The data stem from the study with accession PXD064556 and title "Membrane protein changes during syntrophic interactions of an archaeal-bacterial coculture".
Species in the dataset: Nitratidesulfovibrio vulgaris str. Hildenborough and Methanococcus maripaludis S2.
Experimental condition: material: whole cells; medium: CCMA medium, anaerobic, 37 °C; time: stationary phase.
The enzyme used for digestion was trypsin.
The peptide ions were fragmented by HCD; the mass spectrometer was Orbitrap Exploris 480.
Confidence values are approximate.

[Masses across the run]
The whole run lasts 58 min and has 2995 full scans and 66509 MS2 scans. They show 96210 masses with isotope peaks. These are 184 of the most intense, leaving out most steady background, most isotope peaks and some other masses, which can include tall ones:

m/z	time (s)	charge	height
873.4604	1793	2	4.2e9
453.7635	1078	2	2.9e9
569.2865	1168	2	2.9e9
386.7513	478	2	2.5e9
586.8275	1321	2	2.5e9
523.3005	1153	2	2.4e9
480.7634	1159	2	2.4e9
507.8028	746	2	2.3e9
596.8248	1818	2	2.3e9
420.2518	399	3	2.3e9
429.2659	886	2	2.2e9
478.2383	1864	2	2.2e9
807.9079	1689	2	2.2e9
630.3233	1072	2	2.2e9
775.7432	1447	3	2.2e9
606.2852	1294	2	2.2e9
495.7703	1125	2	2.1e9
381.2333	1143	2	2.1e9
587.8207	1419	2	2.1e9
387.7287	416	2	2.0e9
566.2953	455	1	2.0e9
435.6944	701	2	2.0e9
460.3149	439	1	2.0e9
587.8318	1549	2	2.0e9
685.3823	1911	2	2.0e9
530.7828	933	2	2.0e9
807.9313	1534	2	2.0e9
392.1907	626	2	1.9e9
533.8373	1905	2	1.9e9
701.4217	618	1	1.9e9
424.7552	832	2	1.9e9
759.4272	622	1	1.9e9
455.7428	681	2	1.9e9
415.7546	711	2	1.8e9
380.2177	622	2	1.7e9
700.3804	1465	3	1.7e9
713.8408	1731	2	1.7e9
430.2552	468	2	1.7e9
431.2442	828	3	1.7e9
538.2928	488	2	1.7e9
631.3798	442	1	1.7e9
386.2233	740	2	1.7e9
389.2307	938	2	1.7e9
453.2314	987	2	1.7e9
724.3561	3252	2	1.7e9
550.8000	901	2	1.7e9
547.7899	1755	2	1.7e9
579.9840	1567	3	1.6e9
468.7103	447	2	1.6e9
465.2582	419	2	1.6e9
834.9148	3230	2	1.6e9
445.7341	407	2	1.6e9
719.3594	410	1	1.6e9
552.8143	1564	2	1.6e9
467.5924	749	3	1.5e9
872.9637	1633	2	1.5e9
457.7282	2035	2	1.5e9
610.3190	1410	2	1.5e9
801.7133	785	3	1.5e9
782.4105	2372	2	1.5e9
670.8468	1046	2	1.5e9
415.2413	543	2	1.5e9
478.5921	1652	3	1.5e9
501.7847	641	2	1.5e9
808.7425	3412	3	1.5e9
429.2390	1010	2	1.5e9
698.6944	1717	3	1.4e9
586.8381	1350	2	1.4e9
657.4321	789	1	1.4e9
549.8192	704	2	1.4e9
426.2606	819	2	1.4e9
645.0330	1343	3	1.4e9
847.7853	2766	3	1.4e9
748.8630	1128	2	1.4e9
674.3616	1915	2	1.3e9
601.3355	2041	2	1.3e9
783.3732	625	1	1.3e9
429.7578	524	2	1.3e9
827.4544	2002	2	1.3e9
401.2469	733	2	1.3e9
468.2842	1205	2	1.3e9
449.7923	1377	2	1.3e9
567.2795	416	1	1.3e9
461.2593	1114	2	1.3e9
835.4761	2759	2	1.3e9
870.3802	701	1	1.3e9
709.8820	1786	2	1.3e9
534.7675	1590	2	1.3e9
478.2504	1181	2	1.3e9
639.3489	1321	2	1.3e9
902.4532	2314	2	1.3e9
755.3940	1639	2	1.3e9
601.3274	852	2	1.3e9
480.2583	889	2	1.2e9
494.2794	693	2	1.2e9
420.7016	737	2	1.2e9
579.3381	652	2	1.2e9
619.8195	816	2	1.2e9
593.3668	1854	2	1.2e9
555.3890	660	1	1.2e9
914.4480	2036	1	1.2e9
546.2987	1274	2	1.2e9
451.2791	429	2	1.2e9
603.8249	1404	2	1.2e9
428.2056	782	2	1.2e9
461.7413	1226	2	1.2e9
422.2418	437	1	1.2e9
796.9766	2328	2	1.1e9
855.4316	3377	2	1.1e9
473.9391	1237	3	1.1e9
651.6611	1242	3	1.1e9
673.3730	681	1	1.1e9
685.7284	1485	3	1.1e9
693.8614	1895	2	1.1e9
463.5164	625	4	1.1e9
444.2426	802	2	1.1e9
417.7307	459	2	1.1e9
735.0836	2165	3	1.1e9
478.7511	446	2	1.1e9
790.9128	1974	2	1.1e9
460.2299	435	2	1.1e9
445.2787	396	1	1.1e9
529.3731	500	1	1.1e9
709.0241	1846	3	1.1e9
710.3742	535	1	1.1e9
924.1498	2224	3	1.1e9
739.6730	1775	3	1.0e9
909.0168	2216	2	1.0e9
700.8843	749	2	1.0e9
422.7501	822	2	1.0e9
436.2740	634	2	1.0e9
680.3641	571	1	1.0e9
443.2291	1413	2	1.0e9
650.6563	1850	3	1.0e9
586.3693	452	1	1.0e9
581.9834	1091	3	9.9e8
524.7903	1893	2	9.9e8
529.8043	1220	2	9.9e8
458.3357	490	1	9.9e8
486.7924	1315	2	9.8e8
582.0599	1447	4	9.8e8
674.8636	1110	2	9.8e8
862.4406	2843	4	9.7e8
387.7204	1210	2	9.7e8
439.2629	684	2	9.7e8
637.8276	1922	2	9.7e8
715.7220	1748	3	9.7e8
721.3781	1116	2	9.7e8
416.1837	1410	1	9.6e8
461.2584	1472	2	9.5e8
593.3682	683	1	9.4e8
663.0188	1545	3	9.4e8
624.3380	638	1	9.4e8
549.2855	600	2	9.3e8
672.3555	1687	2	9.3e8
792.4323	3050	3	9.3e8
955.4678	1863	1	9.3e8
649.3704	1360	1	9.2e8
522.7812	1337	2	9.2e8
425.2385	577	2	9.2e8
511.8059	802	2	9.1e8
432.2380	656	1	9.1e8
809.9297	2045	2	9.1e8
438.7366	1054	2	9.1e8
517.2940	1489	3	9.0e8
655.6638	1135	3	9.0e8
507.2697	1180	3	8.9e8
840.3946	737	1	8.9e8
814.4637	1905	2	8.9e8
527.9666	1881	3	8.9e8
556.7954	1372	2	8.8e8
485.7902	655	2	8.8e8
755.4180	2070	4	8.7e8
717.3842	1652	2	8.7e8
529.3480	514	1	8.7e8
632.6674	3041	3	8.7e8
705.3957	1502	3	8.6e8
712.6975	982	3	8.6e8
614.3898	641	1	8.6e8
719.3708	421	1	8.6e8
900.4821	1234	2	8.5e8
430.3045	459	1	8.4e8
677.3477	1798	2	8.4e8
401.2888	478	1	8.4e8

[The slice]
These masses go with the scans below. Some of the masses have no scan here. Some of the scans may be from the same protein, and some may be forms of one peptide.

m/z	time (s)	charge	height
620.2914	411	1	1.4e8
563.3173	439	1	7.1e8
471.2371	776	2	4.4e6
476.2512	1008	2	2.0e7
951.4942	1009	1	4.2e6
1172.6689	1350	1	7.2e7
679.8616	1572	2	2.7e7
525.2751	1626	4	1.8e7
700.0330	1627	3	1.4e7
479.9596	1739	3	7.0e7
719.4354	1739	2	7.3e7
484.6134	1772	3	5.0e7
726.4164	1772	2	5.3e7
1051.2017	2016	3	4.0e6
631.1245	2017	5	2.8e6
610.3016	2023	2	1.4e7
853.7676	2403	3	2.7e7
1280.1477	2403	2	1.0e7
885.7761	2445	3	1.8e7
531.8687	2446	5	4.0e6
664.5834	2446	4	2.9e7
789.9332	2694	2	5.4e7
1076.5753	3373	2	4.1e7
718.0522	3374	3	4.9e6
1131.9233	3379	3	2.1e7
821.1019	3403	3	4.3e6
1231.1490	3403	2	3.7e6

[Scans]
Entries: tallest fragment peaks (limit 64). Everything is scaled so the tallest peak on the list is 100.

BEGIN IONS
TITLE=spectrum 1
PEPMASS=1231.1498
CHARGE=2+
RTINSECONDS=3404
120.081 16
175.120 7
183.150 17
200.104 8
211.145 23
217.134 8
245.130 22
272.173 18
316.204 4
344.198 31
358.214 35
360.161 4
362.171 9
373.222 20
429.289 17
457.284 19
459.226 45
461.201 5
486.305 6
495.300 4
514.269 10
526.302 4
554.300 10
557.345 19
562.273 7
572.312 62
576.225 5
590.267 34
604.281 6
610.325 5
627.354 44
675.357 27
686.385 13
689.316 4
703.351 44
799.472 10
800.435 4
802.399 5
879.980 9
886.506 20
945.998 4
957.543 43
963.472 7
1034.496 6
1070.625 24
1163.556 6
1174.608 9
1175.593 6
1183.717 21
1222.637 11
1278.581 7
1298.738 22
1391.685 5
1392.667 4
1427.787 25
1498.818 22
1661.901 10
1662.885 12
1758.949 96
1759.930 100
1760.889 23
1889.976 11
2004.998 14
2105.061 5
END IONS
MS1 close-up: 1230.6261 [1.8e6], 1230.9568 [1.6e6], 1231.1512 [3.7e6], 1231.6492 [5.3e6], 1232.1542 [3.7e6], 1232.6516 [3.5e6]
What it could be:
1) LPFVDMPYAEDLIASLEALTPR [confident, 99%]
Peak identities:
mz,ion
1758.949,y16+
572.312,b5+
459.226,internal PFVD
703.351,b6+
957.543,y9+
358.214,b3+
590.267,internal PFVDM
344.198,internal PFV
675.357,a6+
1427.787,y13+
1070.625,y10+
211.145,b2+
1298.738,y12+
245.130,internal PF
1498.818,y14+
1183.717,y11+
373.222,y3+
886.506,y8+
557.345,y5+
457.284,b4+
272.173,y2+
429.289,a4+
183.150,a2+
120.081,F immonium
2004.998,y18+
686.385,y6+
1889.976,y17+
1222.637,prec-NH3++
554.300,b5-H2O+
1661.901,y15+
799.472,y7+
879.980,y16++
362.171,internal FVD
1174.608,y21++
217.134,internal PF-CO
175.120,y1+
963.472,b8+
1278.581,b11+
1034.496,b9+
486.305,y4+
1163.556,b10+
689.316,internal PYAEDL

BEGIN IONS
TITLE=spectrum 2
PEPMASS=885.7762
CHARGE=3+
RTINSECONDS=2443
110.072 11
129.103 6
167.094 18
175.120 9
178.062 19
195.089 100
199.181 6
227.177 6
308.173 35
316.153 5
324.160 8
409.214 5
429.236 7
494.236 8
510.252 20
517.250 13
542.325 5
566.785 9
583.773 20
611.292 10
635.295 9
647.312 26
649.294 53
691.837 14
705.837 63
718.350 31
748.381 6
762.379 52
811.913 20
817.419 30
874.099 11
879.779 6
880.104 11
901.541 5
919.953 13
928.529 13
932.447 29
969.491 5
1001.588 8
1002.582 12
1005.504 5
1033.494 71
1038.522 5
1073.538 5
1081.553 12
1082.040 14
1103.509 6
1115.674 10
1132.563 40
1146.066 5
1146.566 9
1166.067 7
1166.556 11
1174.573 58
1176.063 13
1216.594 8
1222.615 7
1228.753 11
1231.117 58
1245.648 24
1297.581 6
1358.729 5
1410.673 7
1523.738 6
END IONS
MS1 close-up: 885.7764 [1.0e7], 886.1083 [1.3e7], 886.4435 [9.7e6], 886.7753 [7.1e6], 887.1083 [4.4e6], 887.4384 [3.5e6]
What it could be:
1) GHLGESWRENMLLVTDVAHGFMR [confident, 99%]
Peak identities:
mz,ion
195.089,b2+
1033.494,y9+
705.837,b12++
1231.117,y21++
1174.573,y20++
649.294,b11++
762.379,b13++
1132.563,y10+
308.173,b3+
718.350,y6+
817.419,y7+
932.447,y8+
647.312,y5+
1245.648,y11+
811.913,b14++
583.773,b10++
510.252,y4+
167.094,a2+
517.250,y9++
919.953,b16++
880.104,prec-NH3+++
110.072,H immonium
566.785,y10++
1146.566,y19++ M+1
175.120,y1+
494.236,b5+
324.160,y5++
1410.673,b12+
1166.067,y20-NH3++
429.236,internal LVTD
1297.581,b11+
1523.738,b13+
227.177,internal LL
199.181,internal LL-CO
316.153,internal VTD
1358.729,y12+
1073.538,b19++
1146.066,y19++
409.214,y7++
969.491,b17++

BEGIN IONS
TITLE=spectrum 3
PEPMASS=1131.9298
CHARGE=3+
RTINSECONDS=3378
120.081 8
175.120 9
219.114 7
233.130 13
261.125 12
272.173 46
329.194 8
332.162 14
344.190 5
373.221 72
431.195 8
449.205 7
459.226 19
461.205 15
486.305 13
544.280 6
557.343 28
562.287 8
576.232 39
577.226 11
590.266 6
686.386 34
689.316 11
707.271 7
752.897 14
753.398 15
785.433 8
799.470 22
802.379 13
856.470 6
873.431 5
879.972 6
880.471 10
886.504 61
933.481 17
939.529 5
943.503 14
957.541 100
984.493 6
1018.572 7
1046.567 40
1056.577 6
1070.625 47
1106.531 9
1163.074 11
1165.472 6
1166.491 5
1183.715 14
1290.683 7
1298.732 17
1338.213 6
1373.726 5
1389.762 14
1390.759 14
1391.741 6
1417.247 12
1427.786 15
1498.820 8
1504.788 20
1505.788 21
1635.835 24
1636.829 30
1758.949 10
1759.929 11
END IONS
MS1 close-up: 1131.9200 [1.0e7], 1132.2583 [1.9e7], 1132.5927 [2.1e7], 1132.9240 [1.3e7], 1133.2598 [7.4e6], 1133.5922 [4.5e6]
Compared with scan 1, this peptide measures about 932.48 Da heavier. Shared peaks include scan 1's y9+, y10+, y11+, y12+, y13+, y14+, y16+ and y16++. Moved by the same mass: that scan's b3+ to 1290.683 (b12+ here), b4+ to 1389.762 (b13+ here), b5+ to 1504.788 (b14+ here), b6+ to 1635.835 (b15+ here).
What it could be:
1) FATELSAGRLPFVDMPYAEDLIASLEALTPR [confident, 99%]
Peak identities:
mz,ion
957.541,y9+
373.221,y3+
886.504,y8+
1070.625,y10+
272.173,y2+
1046.567,b10+
576.232,internal PYAED
686.386,y6+
1636.829,b15+ M+1
557.343,y5+
1635.835,b15+
799.470,y7+
1505.788,b14+ M+1
1504.788,b14+
459.226,internal PFVD
933.481,b9+
1298.732,y12+
1427.786,y13+
753.398,b14++ M+1
461.205,internal PYAE
1390.759,b13+ M+1
332.162,internal PYA
752.897,b14++
1183.715,y11+
1389.762,b13+
233.130,internal PY-CO
486.305,y4+
261.125,internal PY
689.316,internal PYAEDL
880.471,y16++ M+1
1758.949,y16+
175.120,y1+
1498.820,y14+
120.081,F immonium
562.287,b5+
431.195,b4-H2O+
1290.683,b12+
219.114,b2+
1018.572,a10+
449.205,b4+
590.266,internal PFVDM
879.972,y16++
544.280,b5-H2O+
939.529,y9-H2O+

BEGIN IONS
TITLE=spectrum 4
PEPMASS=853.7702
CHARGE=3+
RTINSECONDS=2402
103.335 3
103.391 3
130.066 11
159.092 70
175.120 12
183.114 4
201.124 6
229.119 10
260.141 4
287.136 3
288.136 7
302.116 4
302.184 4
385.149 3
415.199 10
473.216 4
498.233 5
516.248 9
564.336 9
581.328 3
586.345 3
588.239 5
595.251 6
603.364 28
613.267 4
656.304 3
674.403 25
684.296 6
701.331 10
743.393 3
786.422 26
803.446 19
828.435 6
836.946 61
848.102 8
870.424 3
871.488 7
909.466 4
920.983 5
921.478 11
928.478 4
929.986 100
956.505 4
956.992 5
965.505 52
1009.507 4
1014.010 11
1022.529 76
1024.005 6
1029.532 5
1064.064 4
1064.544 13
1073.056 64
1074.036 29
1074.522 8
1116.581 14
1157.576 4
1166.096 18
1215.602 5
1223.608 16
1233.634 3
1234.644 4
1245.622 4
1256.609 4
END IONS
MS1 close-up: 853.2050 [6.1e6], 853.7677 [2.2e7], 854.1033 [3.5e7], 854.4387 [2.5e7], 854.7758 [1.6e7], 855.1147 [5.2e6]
What it could be:
1) LDWTNAWTGRLEGQQEAPFALR [confident, 99%]
Peak identities:
mz,ion
929.986,y16++
1022.529,y18++
159.092,W immonium
1073.056,y19++
836.946,y15++
965.505,y17++
603.364,y5+
786.422,y14++
674.403,y6+
803.446,y7+
1166.096,y20++
1223.608,y21++
1116.581,y10+
1064.544,y19-NH3++
175.120,y1+
1014.010,y18-NH3++
921.478,y16-NH3++
229.119,b2+
415.199,b3+
701.331,b6+
516.248,b4+
848.102,prec-NH3+++
288.136,internal WT
684.296,b6-NH3+
201.124,a2+
828.435,y15-NH3++
920.983,y16-H2O++
498.233,b4-H2O+
956.992,y17-NH3++
613.267,b5-NH3+
473.216,internal WTNA
302.184,y5++
302.116,internal DW
956.505,y17-H2O++
260.141,internal WT-CO
1245.622,y11+
1157.576,y20-NH3++
287.136,internal TNA
870.424,b15-NH3++
586.345,y5-NH3+

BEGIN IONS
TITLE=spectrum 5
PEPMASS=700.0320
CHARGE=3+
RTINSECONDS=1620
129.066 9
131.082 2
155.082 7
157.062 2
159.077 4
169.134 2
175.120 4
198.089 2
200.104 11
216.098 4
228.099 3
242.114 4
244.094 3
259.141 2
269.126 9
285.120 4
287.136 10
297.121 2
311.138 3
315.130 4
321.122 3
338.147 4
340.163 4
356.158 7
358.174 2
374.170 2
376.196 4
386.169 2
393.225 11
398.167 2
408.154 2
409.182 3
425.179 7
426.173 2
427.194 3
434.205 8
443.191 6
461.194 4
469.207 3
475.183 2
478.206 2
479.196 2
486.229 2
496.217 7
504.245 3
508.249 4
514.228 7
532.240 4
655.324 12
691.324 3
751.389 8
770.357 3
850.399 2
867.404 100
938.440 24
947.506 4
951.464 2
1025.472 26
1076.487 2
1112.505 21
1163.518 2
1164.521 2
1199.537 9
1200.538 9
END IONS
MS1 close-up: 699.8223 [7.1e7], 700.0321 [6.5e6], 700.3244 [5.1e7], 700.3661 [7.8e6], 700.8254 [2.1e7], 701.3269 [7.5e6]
What it could be:
1) QEADTHGLVSLPVPDHLGGR [tentative, 60%]
2) other [tentative, 40%]
Peak identities:
mz,ion
751.389,y7+
175.120,y1+
376.196,y7++
947.506,y9+
311.138,b3-H2O+
951.464,b9+
Likely interfering peptide: AGASSSAPDFDAFR [z=2] - b2+ 129.066, b3+ 200.104, b4+ 287.136, b5+ 374.170, y3+ 393.225, b7+ 532.240, y5+ 655.324, y7+ 867.404, y8+ 938.440, y9+ 1025.472, y10+ 1112.505, y11+ 1199.537

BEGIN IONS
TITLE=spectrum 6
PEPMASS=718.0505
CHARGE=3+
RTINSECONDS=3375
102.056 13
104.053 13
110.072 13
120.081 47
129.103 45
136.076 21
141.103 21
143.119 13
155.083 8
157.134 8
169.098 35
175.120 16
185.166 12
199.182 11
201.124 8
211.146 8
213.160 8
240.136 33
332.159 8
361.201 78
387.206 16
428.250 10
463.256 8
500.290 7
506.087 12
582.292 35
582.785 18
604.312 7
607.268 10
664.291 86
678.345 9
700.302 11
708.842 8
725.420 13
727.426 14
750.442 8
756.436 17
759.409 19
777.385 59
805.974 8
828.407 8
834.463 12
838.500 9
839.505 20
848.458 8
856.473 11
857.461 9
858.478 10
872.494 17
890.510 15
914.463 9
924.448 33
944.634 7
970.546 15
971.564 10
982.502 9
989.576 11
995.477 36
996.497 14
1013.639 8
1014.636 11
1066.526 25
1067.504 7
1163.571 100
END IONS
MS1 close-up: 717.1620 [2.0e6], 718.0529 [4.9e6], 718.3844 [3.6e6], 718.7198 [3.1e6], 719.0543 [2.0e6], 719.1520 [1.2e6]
What it could be:
1) YSVLSAVGLVPAAFLGMDWR [confident, 99%]
Peak identities:
mz,ion
1163.571,y10+
664.291,y5+
361.201,y2+
777.385,y6+
120.081,F immonium
995.477,y8+
582.292,y10++
169.098,internal PA
924.448,y7+
240.136,internal PAA
1066.526,y9+
141.103,internal PA-CO
136.076,Y immonium
759.409,b8-H2O+
872.494,b9-H2O+
175.120,y1+
387.206,internal PAAF
890.510,b9+
104.053,M immonium
185.166,internal VL-CO
989.576,b10+
607.268,y4+
971.564,b10-H2O+
463.256,b4+
201.124,internal LS
332.159,b3-H2O+
213.160,internal VL
500.290,internal PAAFL

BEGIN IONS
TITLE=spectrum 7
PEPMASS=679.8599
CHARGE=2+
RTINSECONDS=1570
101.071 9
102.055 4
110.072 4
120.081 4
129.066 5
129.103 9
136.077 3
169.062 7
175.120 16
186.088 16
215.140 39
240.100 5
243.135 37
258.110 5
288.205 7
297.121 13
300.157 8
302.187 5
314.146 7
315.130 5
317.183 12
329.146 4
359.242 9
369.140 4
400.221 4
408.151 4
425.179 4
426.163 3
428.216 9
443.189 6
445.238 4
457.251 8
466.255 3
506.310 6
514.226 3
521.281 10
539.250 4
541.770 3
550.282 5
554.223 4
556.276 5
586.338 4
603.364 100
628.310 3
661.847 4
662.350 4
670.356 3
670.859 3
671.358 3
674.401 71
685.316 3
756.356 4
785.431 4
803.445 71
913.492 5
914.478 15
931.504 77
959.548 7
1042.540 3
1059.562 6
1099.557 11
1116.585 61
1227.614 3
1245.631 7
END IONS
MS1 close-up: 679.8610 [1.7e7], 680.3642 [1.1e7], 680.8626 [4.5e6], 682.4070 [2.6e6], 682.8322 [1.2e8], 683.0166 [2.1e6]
Compared with scan 4, this peptide measures about 1200.58 Da lighter. Shared peaks include scan 4's y1+, y5+, y6+, y7+, y10+ and y11+.
What it could be:
1) LEGQQEAPFALR [confident, 99%]
Peak identities:
mz,ion
603.364,y5+
931.504,y8+
803.445,y7+
674.401,y6+
1116.585,y10+
215.140,a2+
243.135,b2+
186.088,internal GQ
175.120,y1+
914.478,y8-NH3+
297.121,internal EGQ-H2O
1099.557,y10-NH3+
521.281,y9-H2O++
359.242,y3+
428.216,b4+
101.071,Q immonium
457.251,y8-H2O++
300.157,b3+
314.146,internal GQQ
288.205,y2+
1245.631,y11+
506.310,y4+
1059.562,y9+
443.189,internal EGQQ
258.110,internal QE
315.130,internal EGQ
556.276,b5+
550.282,y10-NH3++
240.100,internal QE-H2O
913.492,y8-H2O+
120.081,F immonium
785.431,y7-H2O+
102.055,E immonium
586.338,y5-NH3+
539.250,b5-NH3+
756.356,b7+
329.146,internal QEA
400.221,a4+
1227.614,y11-H2O+
1042.540,y9-NH3+
671.358,prec-H2O++ M+1
685.316,b6+
466.255,y8++
670.859,prec-H2O++

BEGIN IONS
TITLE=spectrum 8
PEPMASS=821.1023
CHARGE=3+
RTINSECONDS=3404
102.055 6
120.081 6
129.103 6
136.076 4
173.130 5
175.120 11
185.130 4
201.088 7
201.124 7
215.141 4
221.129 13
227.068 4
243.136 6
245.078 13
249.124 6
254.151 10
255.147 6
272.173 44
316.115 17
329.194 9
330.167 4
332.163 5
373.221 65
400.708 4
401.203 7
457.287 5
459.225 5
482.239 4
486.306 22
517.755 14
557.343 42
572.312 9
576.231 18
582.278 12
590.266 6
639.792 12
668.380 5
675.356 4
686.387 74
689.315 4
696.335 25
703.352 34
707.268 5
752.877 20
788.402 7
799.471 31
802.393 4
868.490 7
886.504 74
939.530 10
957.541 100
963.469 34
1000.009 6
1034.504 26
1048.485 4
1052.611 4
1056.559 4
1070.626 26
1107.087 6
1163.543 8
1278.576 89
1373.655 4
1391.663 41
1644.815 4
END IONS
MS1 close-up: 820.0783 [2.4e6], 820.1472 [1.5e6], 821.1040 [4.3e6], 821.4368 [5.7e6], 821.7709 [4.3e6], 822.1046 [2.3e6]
Same neutral mass as scan 1, at another charge and at about the same time. Shared peaks include scan 1's y3+, y4+, y5+, y6+, y7+, y8+, y9+ and y10+.
What it could be:
1) LPFVDMPYAEDLIASLEALTPR [fairly confident, 90%]
2) PLFVDMPYAEDLIASLEALTPR [doubtful, 10%]
These differ by one swap of neighbours.
Peak identities, taking the likeliest candidate:
mz,ion
957.541,y9+
1278.576,b11+
886.504,y8+
686.387,y6+
373.221,y3+
272.173,y2+
557.343,y5+
1391.663,b12+
703.352,b6+
963.469,b8+
799.471,y7+
1070.626,y10+
1034.504,b9+
486.306,y4+
576.231,internal PYAED
316.115,internal AED
245.078,internal ED
175.120,y1+
939.530,y9-H2O+
572.312,b5+
1163.543,b10+
868.490,y8-H2O+
201.088,internal AE
201.124,internal SL
401.203,internal ASLE
102.055,E immonium
120.081,F immonium
255.147,y2-NH3+
590.266,internal PFVDM
243.136,internal LE
459.225,internal PFVD
457.287,b4+
668.380,y6-H2O+
332.163,internal PYA
173.130,internal SL-CO
330.167,internal SLE
227.068,internal ED-H2O
689.315,internal PYAEDL
185.130,internal IA
1373.655,b12-H2O+
675.356,a6+
1644.815,b15-H2O+
215.141,internal LT
1052.611,y10-H2O+
136.076,Y immonium

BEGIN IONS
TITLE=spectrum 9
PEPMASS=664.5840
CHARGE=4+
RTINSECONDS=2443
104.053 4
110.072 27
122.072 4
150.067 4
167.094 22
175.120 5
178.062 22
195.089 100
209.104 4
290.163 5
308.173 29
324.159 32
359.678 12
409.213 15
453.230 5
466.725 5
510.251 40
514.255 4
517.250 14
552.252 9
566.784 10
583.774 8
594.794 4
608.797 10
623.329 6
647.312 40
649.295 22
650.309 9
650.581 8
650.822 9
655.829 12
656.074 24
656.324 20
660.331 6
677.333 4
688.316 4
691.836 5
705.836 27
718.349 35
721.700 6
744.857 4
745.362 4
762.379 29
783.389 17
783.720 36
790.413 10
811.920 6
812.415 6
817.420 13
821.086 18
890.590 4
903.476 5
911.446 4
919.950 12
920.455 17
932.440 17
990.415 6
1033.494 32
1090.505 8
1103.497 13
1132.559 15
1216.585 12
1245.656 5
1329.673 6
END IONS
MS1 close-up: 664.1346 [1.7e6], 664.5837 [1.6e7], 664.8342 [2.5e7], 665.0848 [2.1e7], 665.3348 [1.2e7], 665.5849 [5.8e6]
The same neutral mass as scan 2, at another charge and at about the same time. Shared peaks include scan 2's y7+, y7++, y8+, y9+, y9++, y10+, y10++ and y11+.
What it could be:
1) GHLGESWRENMLLVTDVAHGFMR [confident, 99%]
Peak identities:
mz,ion
195.089,b2+
647.312,y5+
510.251,y4+
783.720,y20+++ M+1
718.349,y6+
1033.494,y9+
324.159,y5++
308.173,b3+
762.379,b13++
705.836,b12++
110.072,H immonium
649.295,b11++
167.094,a2+
821.086,y21+++
783.389,y20+++
932.440,y8+
920.455,b16++ M+1
409.213,y7++
1132.559,y10+
517.250,y9++
817.420,y7+
919.950,b16++
359.678,y6++
566.784,y10++
583.774,b10++
812.415,b14++ M+1
623.329,y11++
660.331,prec-NH3++++
811.920,b14++
1245.656,y11+
175.120,y1+
453.230,y3+
290.163,b3-H2O+
466.725,y8++
104.053,M immonium
209.104,internal AH
911.446,b16-NH3++

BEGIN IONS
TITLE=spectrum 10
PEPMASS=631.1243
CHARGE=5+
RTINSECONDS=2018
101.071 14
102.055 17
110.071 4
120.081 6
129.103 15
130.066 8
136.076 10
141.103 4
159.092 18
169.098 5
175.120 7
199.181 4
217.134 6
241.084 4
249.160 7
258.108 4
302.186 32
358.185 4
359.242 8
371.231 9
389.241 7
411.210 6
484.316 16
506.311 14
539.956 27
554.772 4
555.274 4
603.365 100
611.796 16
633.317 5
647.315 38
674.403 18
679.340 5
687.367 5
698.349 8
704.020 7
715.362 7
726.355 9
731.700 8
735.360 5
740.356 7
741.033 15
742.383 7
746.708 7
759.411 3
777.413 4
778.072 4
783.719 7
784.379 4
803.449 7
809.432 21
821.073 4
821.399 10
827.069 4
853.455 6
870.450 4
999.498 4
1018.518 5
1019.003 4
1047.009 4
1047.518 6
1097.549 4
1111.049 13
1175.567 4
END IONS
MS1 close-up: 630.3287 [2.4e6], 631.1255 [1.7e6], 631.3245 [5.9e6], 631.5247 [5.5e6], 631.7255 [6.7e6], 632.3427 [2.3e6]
Against scan 4, the neutral mass is about 592.30 Da heavier. The peaks in common include that scan's y1+, y5+, y5++, y6+ and y7+.
What it could be:
1) PAMHRLDWTNAWTGRLEGQQEAPFALR [confident, 99%]
Peak identities:
mz,ion
603.365,y5+
647.315,b11++
302.186,y5++
674.403,y6+
159.092,W immonium
102.055,E immonium
611.796,b10++
741.033,b19+++
101.071,Q immonium
506.311,y4+
1111.049,b19++
359.242,y3+
698.349,b18+++
783.719,b20+++
803.449,y7+
175.120,y1+
740.356,b12++
1047.518,b18++ M+1
120.081,F immonium
411.210,b7++
169.098,b2+
679.340,b17+++
555.274,b9++ M+1
554.772,b9++
141.103,a2+
110.071,H immonium
777.413,y14-H2O++
258.108,internal QE
1047.009,b18++

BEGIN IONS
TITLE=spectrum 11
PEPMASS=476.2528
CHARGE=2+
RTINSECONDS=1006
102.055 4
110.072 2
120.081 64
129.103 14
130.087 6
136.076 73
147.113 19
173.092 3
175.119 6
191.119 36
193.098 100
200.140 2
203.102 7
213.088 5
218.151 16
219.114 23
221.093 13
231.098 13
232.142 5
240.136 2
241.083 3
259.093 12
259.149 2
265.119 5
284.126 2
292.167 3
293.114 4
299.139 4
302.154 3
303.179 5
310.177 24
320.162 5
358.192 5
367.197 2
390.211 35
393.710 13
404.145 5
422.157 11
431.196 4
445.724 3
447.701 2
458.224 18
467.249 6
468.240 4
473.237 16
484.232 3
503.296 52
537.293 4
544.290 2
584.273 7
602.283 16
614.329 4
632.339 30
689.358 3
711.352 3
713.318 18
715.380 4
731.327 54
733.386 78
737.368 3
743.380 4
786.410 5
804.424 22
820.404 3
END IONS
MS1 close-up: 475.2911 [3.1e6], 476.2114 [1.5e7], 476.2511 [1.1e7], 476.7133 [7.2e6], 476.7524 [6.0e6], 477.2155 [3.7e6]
What it could be:
1) FATELSAGR [confident, 99%]
Peak identities:
mz,ion
733.386,y7+
120.081,F immonium
503.296,y5+
191.119,a2+
390.211,y4+
632.339,y6+
219.114,b2+
804.424,y8+
231.098,internal TE
393.710,y8-H2O++
203.102,internal TE-CO
467.249,prec-H2O++
175.119,y1+
232.142,y2+
303.179,y3+
358.192,y7-H2O++
213.088,internal TE-H2O
320.162,b3+
786.410,y8-H2O+
614.329,y6-H2O+
102.055,E immonium
431.196,b4-H2O+
715.380,y7-H2O+
302.154,b3-H2O+
292.167,a3+
173.092,internal AT
367.197,y7++

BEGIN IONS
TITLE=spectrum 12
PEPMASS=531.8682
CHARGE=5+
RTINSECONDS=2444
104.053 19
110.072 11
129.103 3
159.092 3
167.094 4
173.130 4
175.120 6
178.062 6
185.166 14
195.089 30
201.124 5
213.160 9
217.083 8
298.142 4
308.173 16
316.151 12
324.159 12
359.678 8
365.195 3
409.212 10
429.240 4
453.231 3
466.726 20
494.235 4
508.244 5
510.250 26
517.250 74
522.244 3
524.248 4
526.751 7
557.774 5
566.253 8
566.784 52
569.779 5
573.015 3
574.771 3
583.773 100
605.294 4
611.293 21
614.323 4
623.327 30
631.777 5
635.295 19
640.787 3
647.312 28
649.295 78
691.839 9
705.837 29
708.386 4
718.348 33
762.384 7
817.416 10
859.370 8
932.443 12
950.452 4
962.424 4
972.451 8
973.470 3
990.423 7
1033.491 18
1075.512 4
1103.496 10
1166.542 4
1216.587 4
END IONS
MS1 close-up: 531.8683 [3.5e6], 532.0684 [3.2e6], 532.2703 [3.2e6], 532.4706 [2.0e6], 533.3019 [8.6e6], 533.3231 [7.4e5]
Same neutral mass as scan 2, in a different charge state and at about the same time. Recurring here: scan 2's y5++, y6+, y7+, y7++, y8+, y9+, y9++ and y10++.
What it could be:
1) GHLGESWRENMLLVTDVAHGFMR [confident, 99%]
Peak identities:
mz,ion
583.773,b10++
649.295,b11++
517.250,y9++
566.784,y10++
718.348,y6+
623.327,y11++
195.089,b2+
705.837,b12++
647.312,y5+
510.250,y4+
466.726,y8++
104.053,M immonium
1033.491,y9+
308.173,b3+
185.166,internal LV-CO
316.151,internal VTD
324.159,y5++
932.443,y8+
110.072,H immonium
817.416,y7+
409.212,y7++
213.160,internal LV
359.678,y6++
217.083,internal ES
762.384,b13++
526.751,b9++
175.120,y1+
508.244,y9-H2O++
557.774,y10-H2O++
201.124,internal VT
173.130,internal VT-CO
167.094,a2+
298.142,internal VTD-H2O
494.235,b5+
614.323,y11-H2O++
1166.542,b10+
429.240,internal LVTD
574.771,b10-H2O++
453.231,y3+
159.092,W immonium
365.195,b4+

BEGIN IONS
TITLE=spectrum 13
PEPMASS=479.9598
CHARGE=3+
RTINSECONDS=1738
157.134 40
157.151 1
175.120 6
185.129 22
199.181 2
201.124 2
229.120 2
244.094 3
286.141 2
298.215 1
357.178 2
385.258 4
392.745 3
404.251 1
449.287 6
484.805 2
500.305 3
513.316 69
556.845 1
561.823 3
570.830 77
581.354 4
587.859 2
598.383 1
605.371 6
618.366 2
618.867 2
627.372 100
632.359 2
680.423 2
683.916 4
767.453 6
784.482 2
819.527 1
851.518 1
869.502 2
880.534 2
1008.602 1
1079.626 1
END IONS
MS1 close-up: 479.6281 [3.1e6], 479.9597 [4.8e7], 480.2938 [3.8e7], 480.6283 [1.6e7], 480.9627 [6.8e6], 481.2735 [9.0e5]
What it could be:
1) ALLDGALSVGRPLR [confident, 99%]
Peak identities:
mz,ion
627.372,y12++
570.830,y11++
513.316,y10++
157.134,a2+
185.129,b2+
767.453,y7-NH3+
175.120,y1+
449.287,y8++
683.916,y13++
581.354,y5-NH3+
385.258,y3+
561.823,y11-H2O++
244.094,internal DGA
392.745,y7++
618.867,y12-H2O++ M+1
484.805,y9++
357.178,internal LDGA
618.366,y12-H2O++
880.534,y8-NH3+
680.423,y6-NH3+
201.124,internal LS
784.482,y7+
286.141,internal LDG
229.120,internal LD
298.215,b3+
1008.602,y10-NH3+
598.383,y5+

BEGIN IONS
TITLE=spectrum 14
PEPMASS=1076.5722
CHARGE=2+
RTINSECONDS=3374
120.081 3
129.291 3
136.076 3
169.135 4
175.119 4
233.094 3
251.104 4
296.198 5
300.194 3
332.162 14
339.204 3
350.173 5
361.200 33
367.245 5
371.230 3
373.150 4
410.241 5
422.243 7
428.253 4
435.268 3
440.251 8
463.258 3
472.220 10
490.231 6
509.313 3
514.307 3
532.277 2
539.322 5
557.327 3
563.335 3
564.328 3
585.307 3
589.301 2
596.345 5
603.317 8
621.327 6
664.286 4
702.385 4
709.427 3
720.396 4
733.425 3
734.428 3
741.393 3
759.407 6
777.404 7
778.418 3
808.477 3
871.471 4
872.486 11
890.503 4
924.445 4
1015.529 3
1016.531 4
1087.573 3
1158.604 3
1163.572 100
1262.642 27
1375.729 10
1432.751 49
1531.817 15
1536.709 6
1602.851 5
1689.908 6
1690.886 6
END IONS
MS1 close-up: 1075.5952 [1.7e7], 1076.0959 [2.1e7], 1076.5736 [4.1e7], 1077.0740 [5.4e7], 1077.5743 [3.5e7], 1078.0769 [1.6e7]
The same neutral mass as scan 6, in a different charge state and at about the same time. Shared peaks include scan 6's b4+, b9+, y1+, y2+, y5+, y7+ and y10+.
What it could be:
1) YSVLSAVGLVPAAFLGMDWR [confident, 99%]
Peak identities:
mz,ion
1163.572,y10+
1432.751,y13+
361.200,y2+
1262.642,y11+
1531.817,y14+
332.162,b3-H2O+
872.486,b9-H2O+
1375.729,y12+
603.317,b6-H2O+
621.327,b6+
759.407,b8-H2O+
1602.851,y15+
350.173,b3+
890.503,b9+
664.286,y5+
924.445,y7+
702.385,b7-H2O+
251.104,b2+
720.396,b7+
175.119,y1+
339.204,internal VPAA
120.081,F immonium
463.258,b4+
371.230,internal VLSA
300.194,internal SVL
233.094,b2-H2O+
136.076,Y immonium
532.277,b5-H2O+

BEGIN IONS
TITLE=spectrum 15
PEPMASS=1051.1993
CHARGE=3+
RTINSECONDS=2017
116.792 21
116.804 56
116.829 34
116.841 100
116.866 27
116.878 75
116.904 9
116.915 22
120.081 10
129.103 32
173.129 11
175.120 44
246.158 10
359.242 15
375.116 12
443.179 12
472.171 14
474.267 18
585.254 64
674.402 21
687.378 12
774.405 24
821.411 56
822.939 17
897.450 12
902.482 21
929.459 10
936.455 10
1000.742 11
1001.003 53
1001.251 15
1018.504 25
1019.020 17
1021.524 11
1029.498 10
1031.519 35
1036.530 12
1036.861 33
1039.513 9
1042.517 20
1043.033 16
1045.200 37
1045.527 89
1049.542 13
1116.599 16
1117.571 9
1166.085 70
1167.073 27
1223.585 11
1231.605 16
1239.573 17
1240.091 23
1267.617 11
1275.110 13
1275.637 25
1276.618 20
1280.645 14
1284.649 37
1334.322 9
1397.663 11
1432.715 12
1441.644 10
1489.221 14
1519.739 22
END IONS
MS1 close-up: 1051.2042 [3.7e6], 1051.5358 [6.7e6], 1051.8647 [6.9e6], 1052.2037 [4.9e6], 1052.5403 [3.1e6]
The same neutral mass as scan 10, in a different charge state and at about the same time. The peaks in common include scan 10's y1+, y3+ and y6+.
What it could be:
1) PAMHRLDWTNAWTGRLEGQQEAPFALR [fairly confident, 90%]
Peak identities:
mz,ion
1045.527,prec-NH3+++
1166.085,y20++
821.411,b7+
175.120,y1+
1045.200,prec-H2O+++
1018.504,b17++
674.402,y6+
1042.517,y9-NH3+
1239.573,b21++
1116.599,y10+
359.242,y3+
1489.221,b26++
1275.110,b22++
1432.715,b25++
897.450,b15++
1223.585,y21++
120.081,F immonium

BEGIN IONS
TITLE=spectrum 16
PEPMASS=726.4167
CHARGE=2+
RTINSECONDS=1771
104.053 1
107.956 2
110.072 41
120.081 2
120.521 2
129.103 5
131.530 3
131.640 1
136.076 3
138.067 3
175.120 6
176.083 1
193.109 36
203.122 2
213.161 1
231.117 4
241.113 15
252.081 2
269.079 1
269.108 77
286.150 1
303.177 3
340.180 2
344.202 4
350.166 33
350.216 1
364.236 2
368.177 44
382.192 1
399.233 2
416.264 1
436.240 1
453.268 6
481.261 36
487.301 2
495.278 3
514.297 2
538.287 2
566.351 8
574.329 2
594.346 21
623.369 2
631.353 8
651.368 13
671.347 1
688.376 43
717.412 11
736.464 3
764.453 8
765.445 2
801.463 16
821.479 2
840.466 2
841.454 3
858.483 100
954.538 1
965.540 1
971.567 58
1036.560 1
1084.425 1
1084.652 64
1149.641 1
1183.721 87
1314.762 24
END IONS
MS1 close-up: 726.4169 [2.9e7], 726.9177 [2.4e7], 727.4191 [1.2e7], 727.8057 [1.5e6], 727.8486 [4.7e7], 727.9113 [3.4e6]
What it could be:
1) HMVLLGIGGSALGAR [confident, 99%]
Peak identities:
mz,ion
858.483,y10+
1183.721,y13+
269.108,b2+
1084.652,y12+
971.567,y11+
368.177,b3+
688.376,y8+
110.072,H immonium
481.261,b4+
350.166,b3-H2O+
1314.762,y14+
594.346,b5+
801.463,y9+
241.113,a2+
651.368,b6+
717.412,prec-H2O++
566.351,a5+
764.453,b7+
631.353,y7+
453.268,a4+
175.120,y1+
344.202,internal MVL
231.117,internal MV
303.177,y3+
841.454,y10-NH3+
487.301,y5+
840.466,y10-H2O+
203.122,internal MV-CO
623.369,a6+
574.329,y6+
821.479,b8+
399.233,y4-NH3+
340.180,a3+
954.538,y11-NH3+
213.161,internal VL
1149.641,b12+
671.347,y8-NH3+
104.053,M immonium
416.264,y4+
1036.560,b11+
286.150,y3-NH3+

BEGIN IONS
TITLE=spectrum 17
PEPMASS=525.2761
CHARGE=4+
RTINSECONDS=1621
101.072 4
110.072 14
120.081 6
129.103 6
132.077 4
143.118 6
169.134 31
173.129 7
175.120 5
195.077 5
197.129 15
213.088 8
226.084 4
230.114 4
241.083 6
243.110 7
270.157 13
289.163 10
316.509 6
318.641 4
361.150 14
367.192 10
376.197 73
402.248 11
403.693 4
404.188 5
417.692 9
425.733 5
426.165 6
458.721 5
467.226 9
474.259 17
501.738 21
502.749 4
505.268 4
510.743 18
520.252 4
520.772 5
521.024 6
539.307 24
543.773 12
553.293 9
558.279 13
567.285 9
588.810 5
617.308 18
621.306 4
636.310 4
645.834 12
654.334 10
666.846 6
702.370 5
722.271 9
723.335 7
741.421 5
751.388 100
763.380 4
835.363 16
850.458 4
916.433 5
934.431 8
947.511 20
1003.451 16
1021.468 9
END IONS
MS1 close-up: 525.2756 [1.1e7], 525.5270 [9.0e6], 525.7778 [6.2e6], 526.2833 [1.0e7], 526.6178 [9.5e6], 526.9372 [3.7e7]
What it could be:
1) QEADTHGLVSLPVPDHLGGR [fairly confident, 90%]
Peak identities:
mz,ion
751.388,y7+
376.197,y7++
169.134,internal PV-CO
539.307,y5+
947.511,y9+
510.743,b10-H2O++
474.259,y9++
835.363,b8-NH3+
197.129,internal PV
361.150,b7-H2O++
110.072,H immonium
270.157,y5++
402.248,y4+
367.192,y7-H2O++
289.163,y3+
654.334,y6+
467.226,b9-H2O++
722.271,b7-NH3+
567.285,b11-H2O++
417.692,b8-H2O++
1021.468,b10-NH3+
934.431,b9-NH3+
213.088,internal PD
316.509,y9+++
241.083,b2-NH3+
521.024,prec-H2O++++ M+1
426.165,b4-H2O+
425.733,y8++
520.772,prec-H2O++++
175.120,y1+
101.072,a1+
850.458,y8+
230.114,a2+
520.252,internal PDHLG

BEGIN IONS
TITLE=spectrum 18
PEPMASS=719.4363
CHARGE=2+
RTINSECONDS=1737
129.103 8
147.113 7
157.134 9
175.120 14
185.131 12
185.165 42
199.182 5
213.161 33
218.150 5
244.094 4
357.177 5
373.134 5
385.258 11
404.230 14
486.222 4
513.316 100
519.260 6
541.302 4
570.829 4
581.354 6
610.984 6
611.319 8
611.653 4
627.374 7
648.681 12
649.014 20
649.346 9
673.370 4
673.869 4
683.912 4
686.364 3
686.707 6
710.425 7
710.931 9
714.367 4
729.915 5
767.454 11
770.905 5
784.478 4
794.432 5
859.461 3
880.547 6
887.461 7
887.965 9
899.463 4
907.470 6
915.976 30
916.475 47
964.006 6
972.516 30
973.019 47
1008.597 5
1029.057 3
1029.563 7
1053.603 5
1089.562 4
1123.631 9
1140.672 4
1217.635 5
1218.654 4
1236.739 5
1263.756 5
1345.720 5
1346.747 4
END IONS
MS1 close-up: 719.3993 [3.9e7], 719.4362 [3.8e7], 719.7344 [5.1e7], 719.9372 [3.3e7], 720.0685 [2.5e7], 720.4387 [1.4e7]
Same neutral mass as scan 13, in a different charge state and at about the same time. The peaks in common include that scan's b2+, y1+, y3+, y7+, y10++, y11++, y12++ and y13++.
What it could be:
1) ALLDGALSVGRPLR [confident, 99%]
Peak identities:
mz,ion
513.316,y10++
175.120,y1+
185.131,b2+
767.454,y7-NH3+
385.258,y3+
157.134,a2+
710.931,prec-NH3++
1123.631,y11-NH3+
710.425,prec-H2O++
627.374,y12++
581.354,y5-NH3+
880.547,y8-NH3+
1263.756,b13+
1008.597,y10-NH3+
357.177,internal LDGA
1053.603,b11+
784.478,y7+
244.094,internal DGA
541.302,b6+
570.829,y11++
683.912,y13++
Likely interfering peptide: VLLGGEEIKQSVRIDDWAK [z=3] - y1+ 147.113, b2+ 213.161, y2+ 218.150, y3+ 404.230, y4+ 519.260, y10+ 1217.635, y11+ 1345.720

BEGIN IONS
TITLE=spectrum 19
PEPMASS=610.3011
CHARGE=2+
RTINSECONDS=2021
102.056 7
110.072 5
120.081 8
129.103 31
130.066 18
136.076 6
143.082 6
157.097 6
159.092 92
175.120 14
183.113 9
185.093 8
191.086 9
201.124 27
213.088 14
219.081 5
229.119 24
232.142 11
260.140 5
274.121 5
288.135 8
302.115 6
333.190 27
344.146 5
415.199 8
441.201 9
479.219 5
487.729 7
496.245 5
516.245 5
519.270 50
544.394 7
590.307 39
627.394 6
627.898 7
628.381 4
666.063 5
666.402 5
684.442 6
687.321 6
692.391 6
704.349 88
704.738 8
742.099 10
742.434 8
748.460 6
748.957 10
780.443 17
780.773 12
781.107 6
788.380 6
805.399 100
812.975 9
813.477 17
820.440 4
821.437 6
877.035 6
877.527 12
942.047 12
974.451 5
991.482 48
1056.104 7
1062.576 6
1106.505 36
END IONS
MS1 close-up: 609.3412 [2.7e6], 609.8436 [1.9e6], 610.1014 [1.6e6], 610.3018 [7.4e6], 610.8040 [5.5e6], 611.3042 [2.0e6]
Compared with scan 4, the neutral mass is about 1339.70 Da lighter. The peaks in common include that scan's b2+, b3+, b4+ and y1+. Shifted by that mass, divided by the ion's charge: scan 4's y20++ to 496.245 (y8++ here).
What it could be:
1) LDWTNAWTGR [confident, 99%]
Peak identities:
mz,ion
805.399,y7+
159.092,W immonium
704.349,y6+
519.270,y4+
991.482,y8+
590.307,y5+
1106.505,y9+
201.124,a2+
333.190,y3+
229.119,b2+
175.120,y1+
232.142,y2+
415.199,b3+
288.135,internal WT
487.729,y8-NH3++
687.321,y6-NH3+
302.115,internal DW
516.245,b4+
260.140,internal WT-CO
974.451,y8-NH3+
274.121,internal DW-CO
496.245,y8++

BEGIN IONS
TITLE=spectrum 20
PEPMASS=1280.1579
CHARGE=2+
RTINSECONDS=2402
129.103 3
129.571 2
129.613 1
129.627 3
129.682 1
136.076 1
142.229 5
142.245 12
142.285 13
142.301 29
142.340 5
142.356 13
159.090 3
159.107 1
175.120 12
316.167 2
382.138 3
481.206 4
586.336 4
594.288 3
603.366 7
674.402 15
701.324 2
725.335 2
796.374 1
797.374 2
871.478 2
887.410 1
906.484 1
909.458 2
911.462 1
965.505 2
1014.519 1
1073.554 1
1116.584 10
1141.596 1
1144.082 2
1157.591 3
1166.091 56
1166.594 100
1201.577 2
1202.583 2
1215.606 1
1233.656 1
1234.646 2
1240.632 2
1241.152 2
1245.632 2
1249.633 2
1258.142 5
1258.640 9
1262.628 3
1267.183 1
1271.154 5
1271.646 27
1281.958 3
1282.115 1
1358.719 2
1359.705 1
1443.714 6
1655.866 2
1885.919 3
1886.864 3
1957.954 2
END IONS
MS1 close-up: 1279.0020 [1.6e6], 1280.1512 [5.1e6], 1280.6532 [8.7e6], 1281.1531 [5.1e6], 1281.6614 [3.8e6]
Same neutral mass as scan 4, at another charge and at about the same time. Shared peaks include that scan's b6+, y1+, y5+, y6+, y10+, y11+, y17++ and y20++.
What it could be:
1) LDWTNAWTGRLEGQQEAPFALR [fairly confident, 90%]
Peak identities:
mz,ion
1166.594,y20++ M+1
1166.091,y20++
1271.646,prec-NH3++
674.402,y6+
175.120,y1+
1116.584,y10+
603.366,y5+
1443.714,b12+
1271.154,prec-H2O++
586.336,y5-NH3+
1157.591,y20-NH3++
159.090,W immonium
701.324,b6+
1202.583,b10+ M+1
1358.719,y12+
1655.866,y15-NH3+
1245.632,y11+
965.505,y17++
1201.577,b10+
316.167,internal APF
887.410,b7+

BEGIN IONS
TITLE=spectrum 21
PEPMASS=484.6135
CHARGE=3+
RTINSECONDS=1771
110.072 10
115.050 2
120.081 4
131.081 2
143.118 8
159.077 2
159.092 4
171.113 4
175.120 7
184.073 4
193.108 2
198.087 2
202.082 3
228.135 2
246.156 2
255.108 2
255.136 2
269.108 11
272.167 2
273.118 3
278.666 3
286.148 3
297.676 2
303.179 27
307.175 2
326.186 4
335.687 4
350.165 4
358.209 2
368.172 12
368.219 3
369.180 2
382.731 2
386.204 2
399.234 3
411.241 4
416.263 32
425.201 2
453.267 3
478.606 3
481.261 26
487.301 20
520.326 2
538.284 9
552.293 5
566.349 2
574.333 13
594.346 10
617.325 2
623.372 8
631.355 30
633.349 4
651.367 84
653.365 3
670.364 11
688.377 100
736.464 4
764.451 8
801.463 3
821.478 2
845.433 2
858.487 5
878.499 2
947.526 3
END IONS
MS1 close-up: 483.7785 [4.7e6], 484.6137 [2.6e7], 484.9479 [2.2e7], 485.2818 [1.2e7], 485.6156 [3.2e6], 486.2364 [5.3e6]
Same neutral mass as scan 16, at another charge and at about the same time. Recurring here: scan 16's y3+, y4+, y5+, y6+, y7+, y8+, y9+ and y10+.
What it could be:
1) HMVLLGIGGSALGAR [confident, 99%]
Peak identities:
mz,ion
688.377,y8+
651.367,b6+
416.263,y4+
631.355,y7+
303.179,y3+
481.261,b4+
487.301,y5+
574.333,y6+
670.364,y8-H2O+
269.108,b2+
110.072,H immonium
594.346,b5+
143.118,internal LG-CO
623.372,a6+
764.451,b7+
175.120,y1+
858.487,y10+
335.687,y8-H2O++
171.113,internal LG
350.165,b3-H2O+
411.241,b8++
326.186,b6++
184.073,internal GGS-H2O
278.666,y6-H2O++
453.267,a4+
273.118,internal GGSA
399.234,y4-NH3+
801.463,y9+
478.606,prec-H2O+++
202.082,internal GGS
307.175,y7-H2O++
382.731,b7++
246.156,y2+
878.499,b9+
566.349,a5+
297.676,b5++
821.478,b8+
159.077,internal SA
115.050,internal GG
131.081,internal SA-CO
228.135,internal GIG

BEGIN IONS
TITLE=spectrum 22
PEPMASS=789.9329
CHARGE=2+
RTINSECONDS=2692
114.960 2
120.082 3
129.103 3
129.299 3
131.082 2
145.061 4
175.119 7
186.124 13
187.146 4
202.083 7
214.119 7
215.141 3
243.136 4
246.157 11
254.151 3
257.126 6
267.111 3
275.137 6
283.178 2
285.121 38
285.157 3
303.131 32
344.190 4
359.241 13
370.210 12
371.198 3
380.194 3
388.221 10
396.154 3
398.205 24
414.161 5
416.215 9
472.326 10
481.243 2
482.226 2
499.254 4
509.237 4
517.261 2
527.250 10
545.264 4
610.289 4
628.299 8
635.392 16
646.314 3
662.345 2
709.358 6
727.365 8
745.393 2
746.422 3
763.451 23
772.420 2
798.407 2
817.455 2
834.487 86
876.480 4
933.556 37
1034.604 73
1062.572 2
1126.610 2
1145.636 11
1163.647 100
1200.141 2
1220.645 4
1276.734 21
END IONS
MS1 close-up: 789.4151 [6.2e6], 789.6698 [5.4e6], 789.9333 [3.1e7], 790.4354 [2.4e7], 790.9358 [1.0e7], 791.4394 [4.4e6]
What it could be:
1) SGGTIETVAQYLLAR [confident, 99%]
Peak identities:
mz,ion
1163.647,y10+
834.487,y7+
1034.604,y9+
285.121,b4-H2O+
933.556,y8+
303.131,b4+
398.205,b5-H2O+
763.451,y6+
1276.734,y11+
635.392,y5+
359.241,y3+
246.157,y2+
1145.636,y10-H2O+
388.221,a5+
527.250,b6-H2O+
472.326,y4+
416.215,b5+
628.299,b7-H2O+
727.365,b8-H2O+
202.083,b3+
175.119,y1+
275.137,a4+
545.264,b6+
187.146,internal TI-CO
145.061,b2+
243.136,internal IE
646.314,b7+
746.422,y14++
215.141,internal TI
798.407,b9-H2O+
517.261,a6+
817.455,y7-NH3+

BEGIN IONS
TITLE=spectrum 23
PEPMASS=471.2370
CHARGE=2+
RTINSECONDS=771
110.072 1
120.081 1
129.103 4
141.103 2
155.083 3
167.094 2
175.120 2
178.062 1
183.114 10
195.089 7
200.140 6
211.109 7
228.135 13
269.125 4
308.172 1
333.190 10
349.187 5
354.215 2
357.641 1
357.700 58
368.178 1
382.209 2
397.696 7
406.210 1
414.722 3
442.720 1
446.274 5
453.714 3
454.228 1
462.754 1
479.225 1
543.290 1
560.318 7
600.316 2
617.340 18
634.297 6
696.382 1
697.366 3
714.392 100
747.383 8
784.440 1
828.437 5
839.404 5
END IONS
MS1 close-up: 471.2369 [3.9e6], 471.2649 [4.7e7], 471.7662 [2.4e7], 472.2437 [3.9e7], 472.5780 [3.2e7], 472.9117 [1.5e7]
Against scan 12, the neutral mass is about 1713.85 Da lighter. Shared peaks include that scan's b2+, b3+ and y1+.
What it could be:
1) GHLGESWR [fairly confident, 90%]
Peak identities:
mz,ion
747.383,y6+
195.089,b2+
634.297,y5+
175.120,y1+
167.094,a2+
110.072,H immonium
308.172,b3+
442.720,y7++
Likely interfering peptide: INPGNIGTR [z=2] - b2+ 228.135, y3+ 333.190, b4+ 382.209, y4+ 446.274, y5+ 560.318, y6+ 617.340, y7+ 714.392, y8+ 828.437

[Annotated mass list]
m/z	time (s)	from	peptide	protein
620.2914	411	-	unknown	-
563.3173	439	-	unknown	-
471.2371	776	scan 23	GHLGESWR	pgi
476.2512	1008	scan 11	FATELSAGR	pgi
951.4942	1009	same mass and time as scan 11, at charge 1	FATELSAGR	pgi
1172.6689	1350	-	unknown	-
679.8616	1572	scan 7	LEGQQEAPFALR	pgi
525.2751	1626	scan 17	QEADTHGLVSLPVPDHLGGR	pgi
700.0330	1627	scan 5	QEADTHGLVSLPVPDHLGGR (uncertain)	pgi, if the peptide is right
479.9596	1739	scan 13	ALLDGALSVGRPLR	pgi
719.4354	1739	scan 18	ALLDGALSVGRPLR	pgi
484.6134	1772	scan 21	HMVLLGIGGSALGAR	pgi
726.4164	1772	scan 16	HMVLLGIGGSALGAR	pgi
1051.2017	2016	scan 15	PAMHRLDWTNAWTGRLEGQQEAPFALR	pgi
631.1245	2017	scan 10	PAMHRLDWTNAWTGRLEGQQEAPFALR	pgi
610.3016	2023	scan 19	LDWTNAWTGR	pgi
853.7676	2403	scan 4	LDWTNAWTGRLEGQQEAPFALR	pgi
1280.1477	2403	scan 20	LDWTNAWTGRLEGQQEAPFALR	pgi
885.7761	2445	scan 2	GHLGESWRENMLLVTDVAHGFMR	pgi
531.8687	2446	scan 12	GHLGESWRENMLLVTDVAHGFMR	pgi
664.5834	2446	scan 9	GHLGESWRENMLLVTDVAHGFMR	pgi
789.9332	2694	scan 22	SGGTIETVAQYLLAR	pgi
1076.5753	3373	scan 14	YSVLSAVGLVPAAFLGMDWR	pgi
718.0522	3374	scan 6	YSVLSAVGLVPAAFLGMDWR	pgi
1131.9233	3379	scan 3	FATELSAGRLPFVDMPYAEDLIASLEALTPR	pgi
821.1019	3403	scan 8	LPFVDMPYAEDLIASLEALTPR	pgi
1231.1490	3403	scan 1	LPFVDMPYAEDLIASLEALTPR	pgi

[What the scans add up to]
- Scans 1, 2, 3, 4, 6, 7, 8, 9, 10, 11, 12, 13, 14, 15, 16, 17, 18, 19, 20, 21, 22 and 23: 14 peptides of Glucose-6-phosphate isomerase (pgi, Q725H4, Nitratidesulfovibrio vulgaris). These scans cover residues 2-28, 36-66, 72-86, 137-151 and 156-232 of its 447 residues. Scan 5 may belong here too.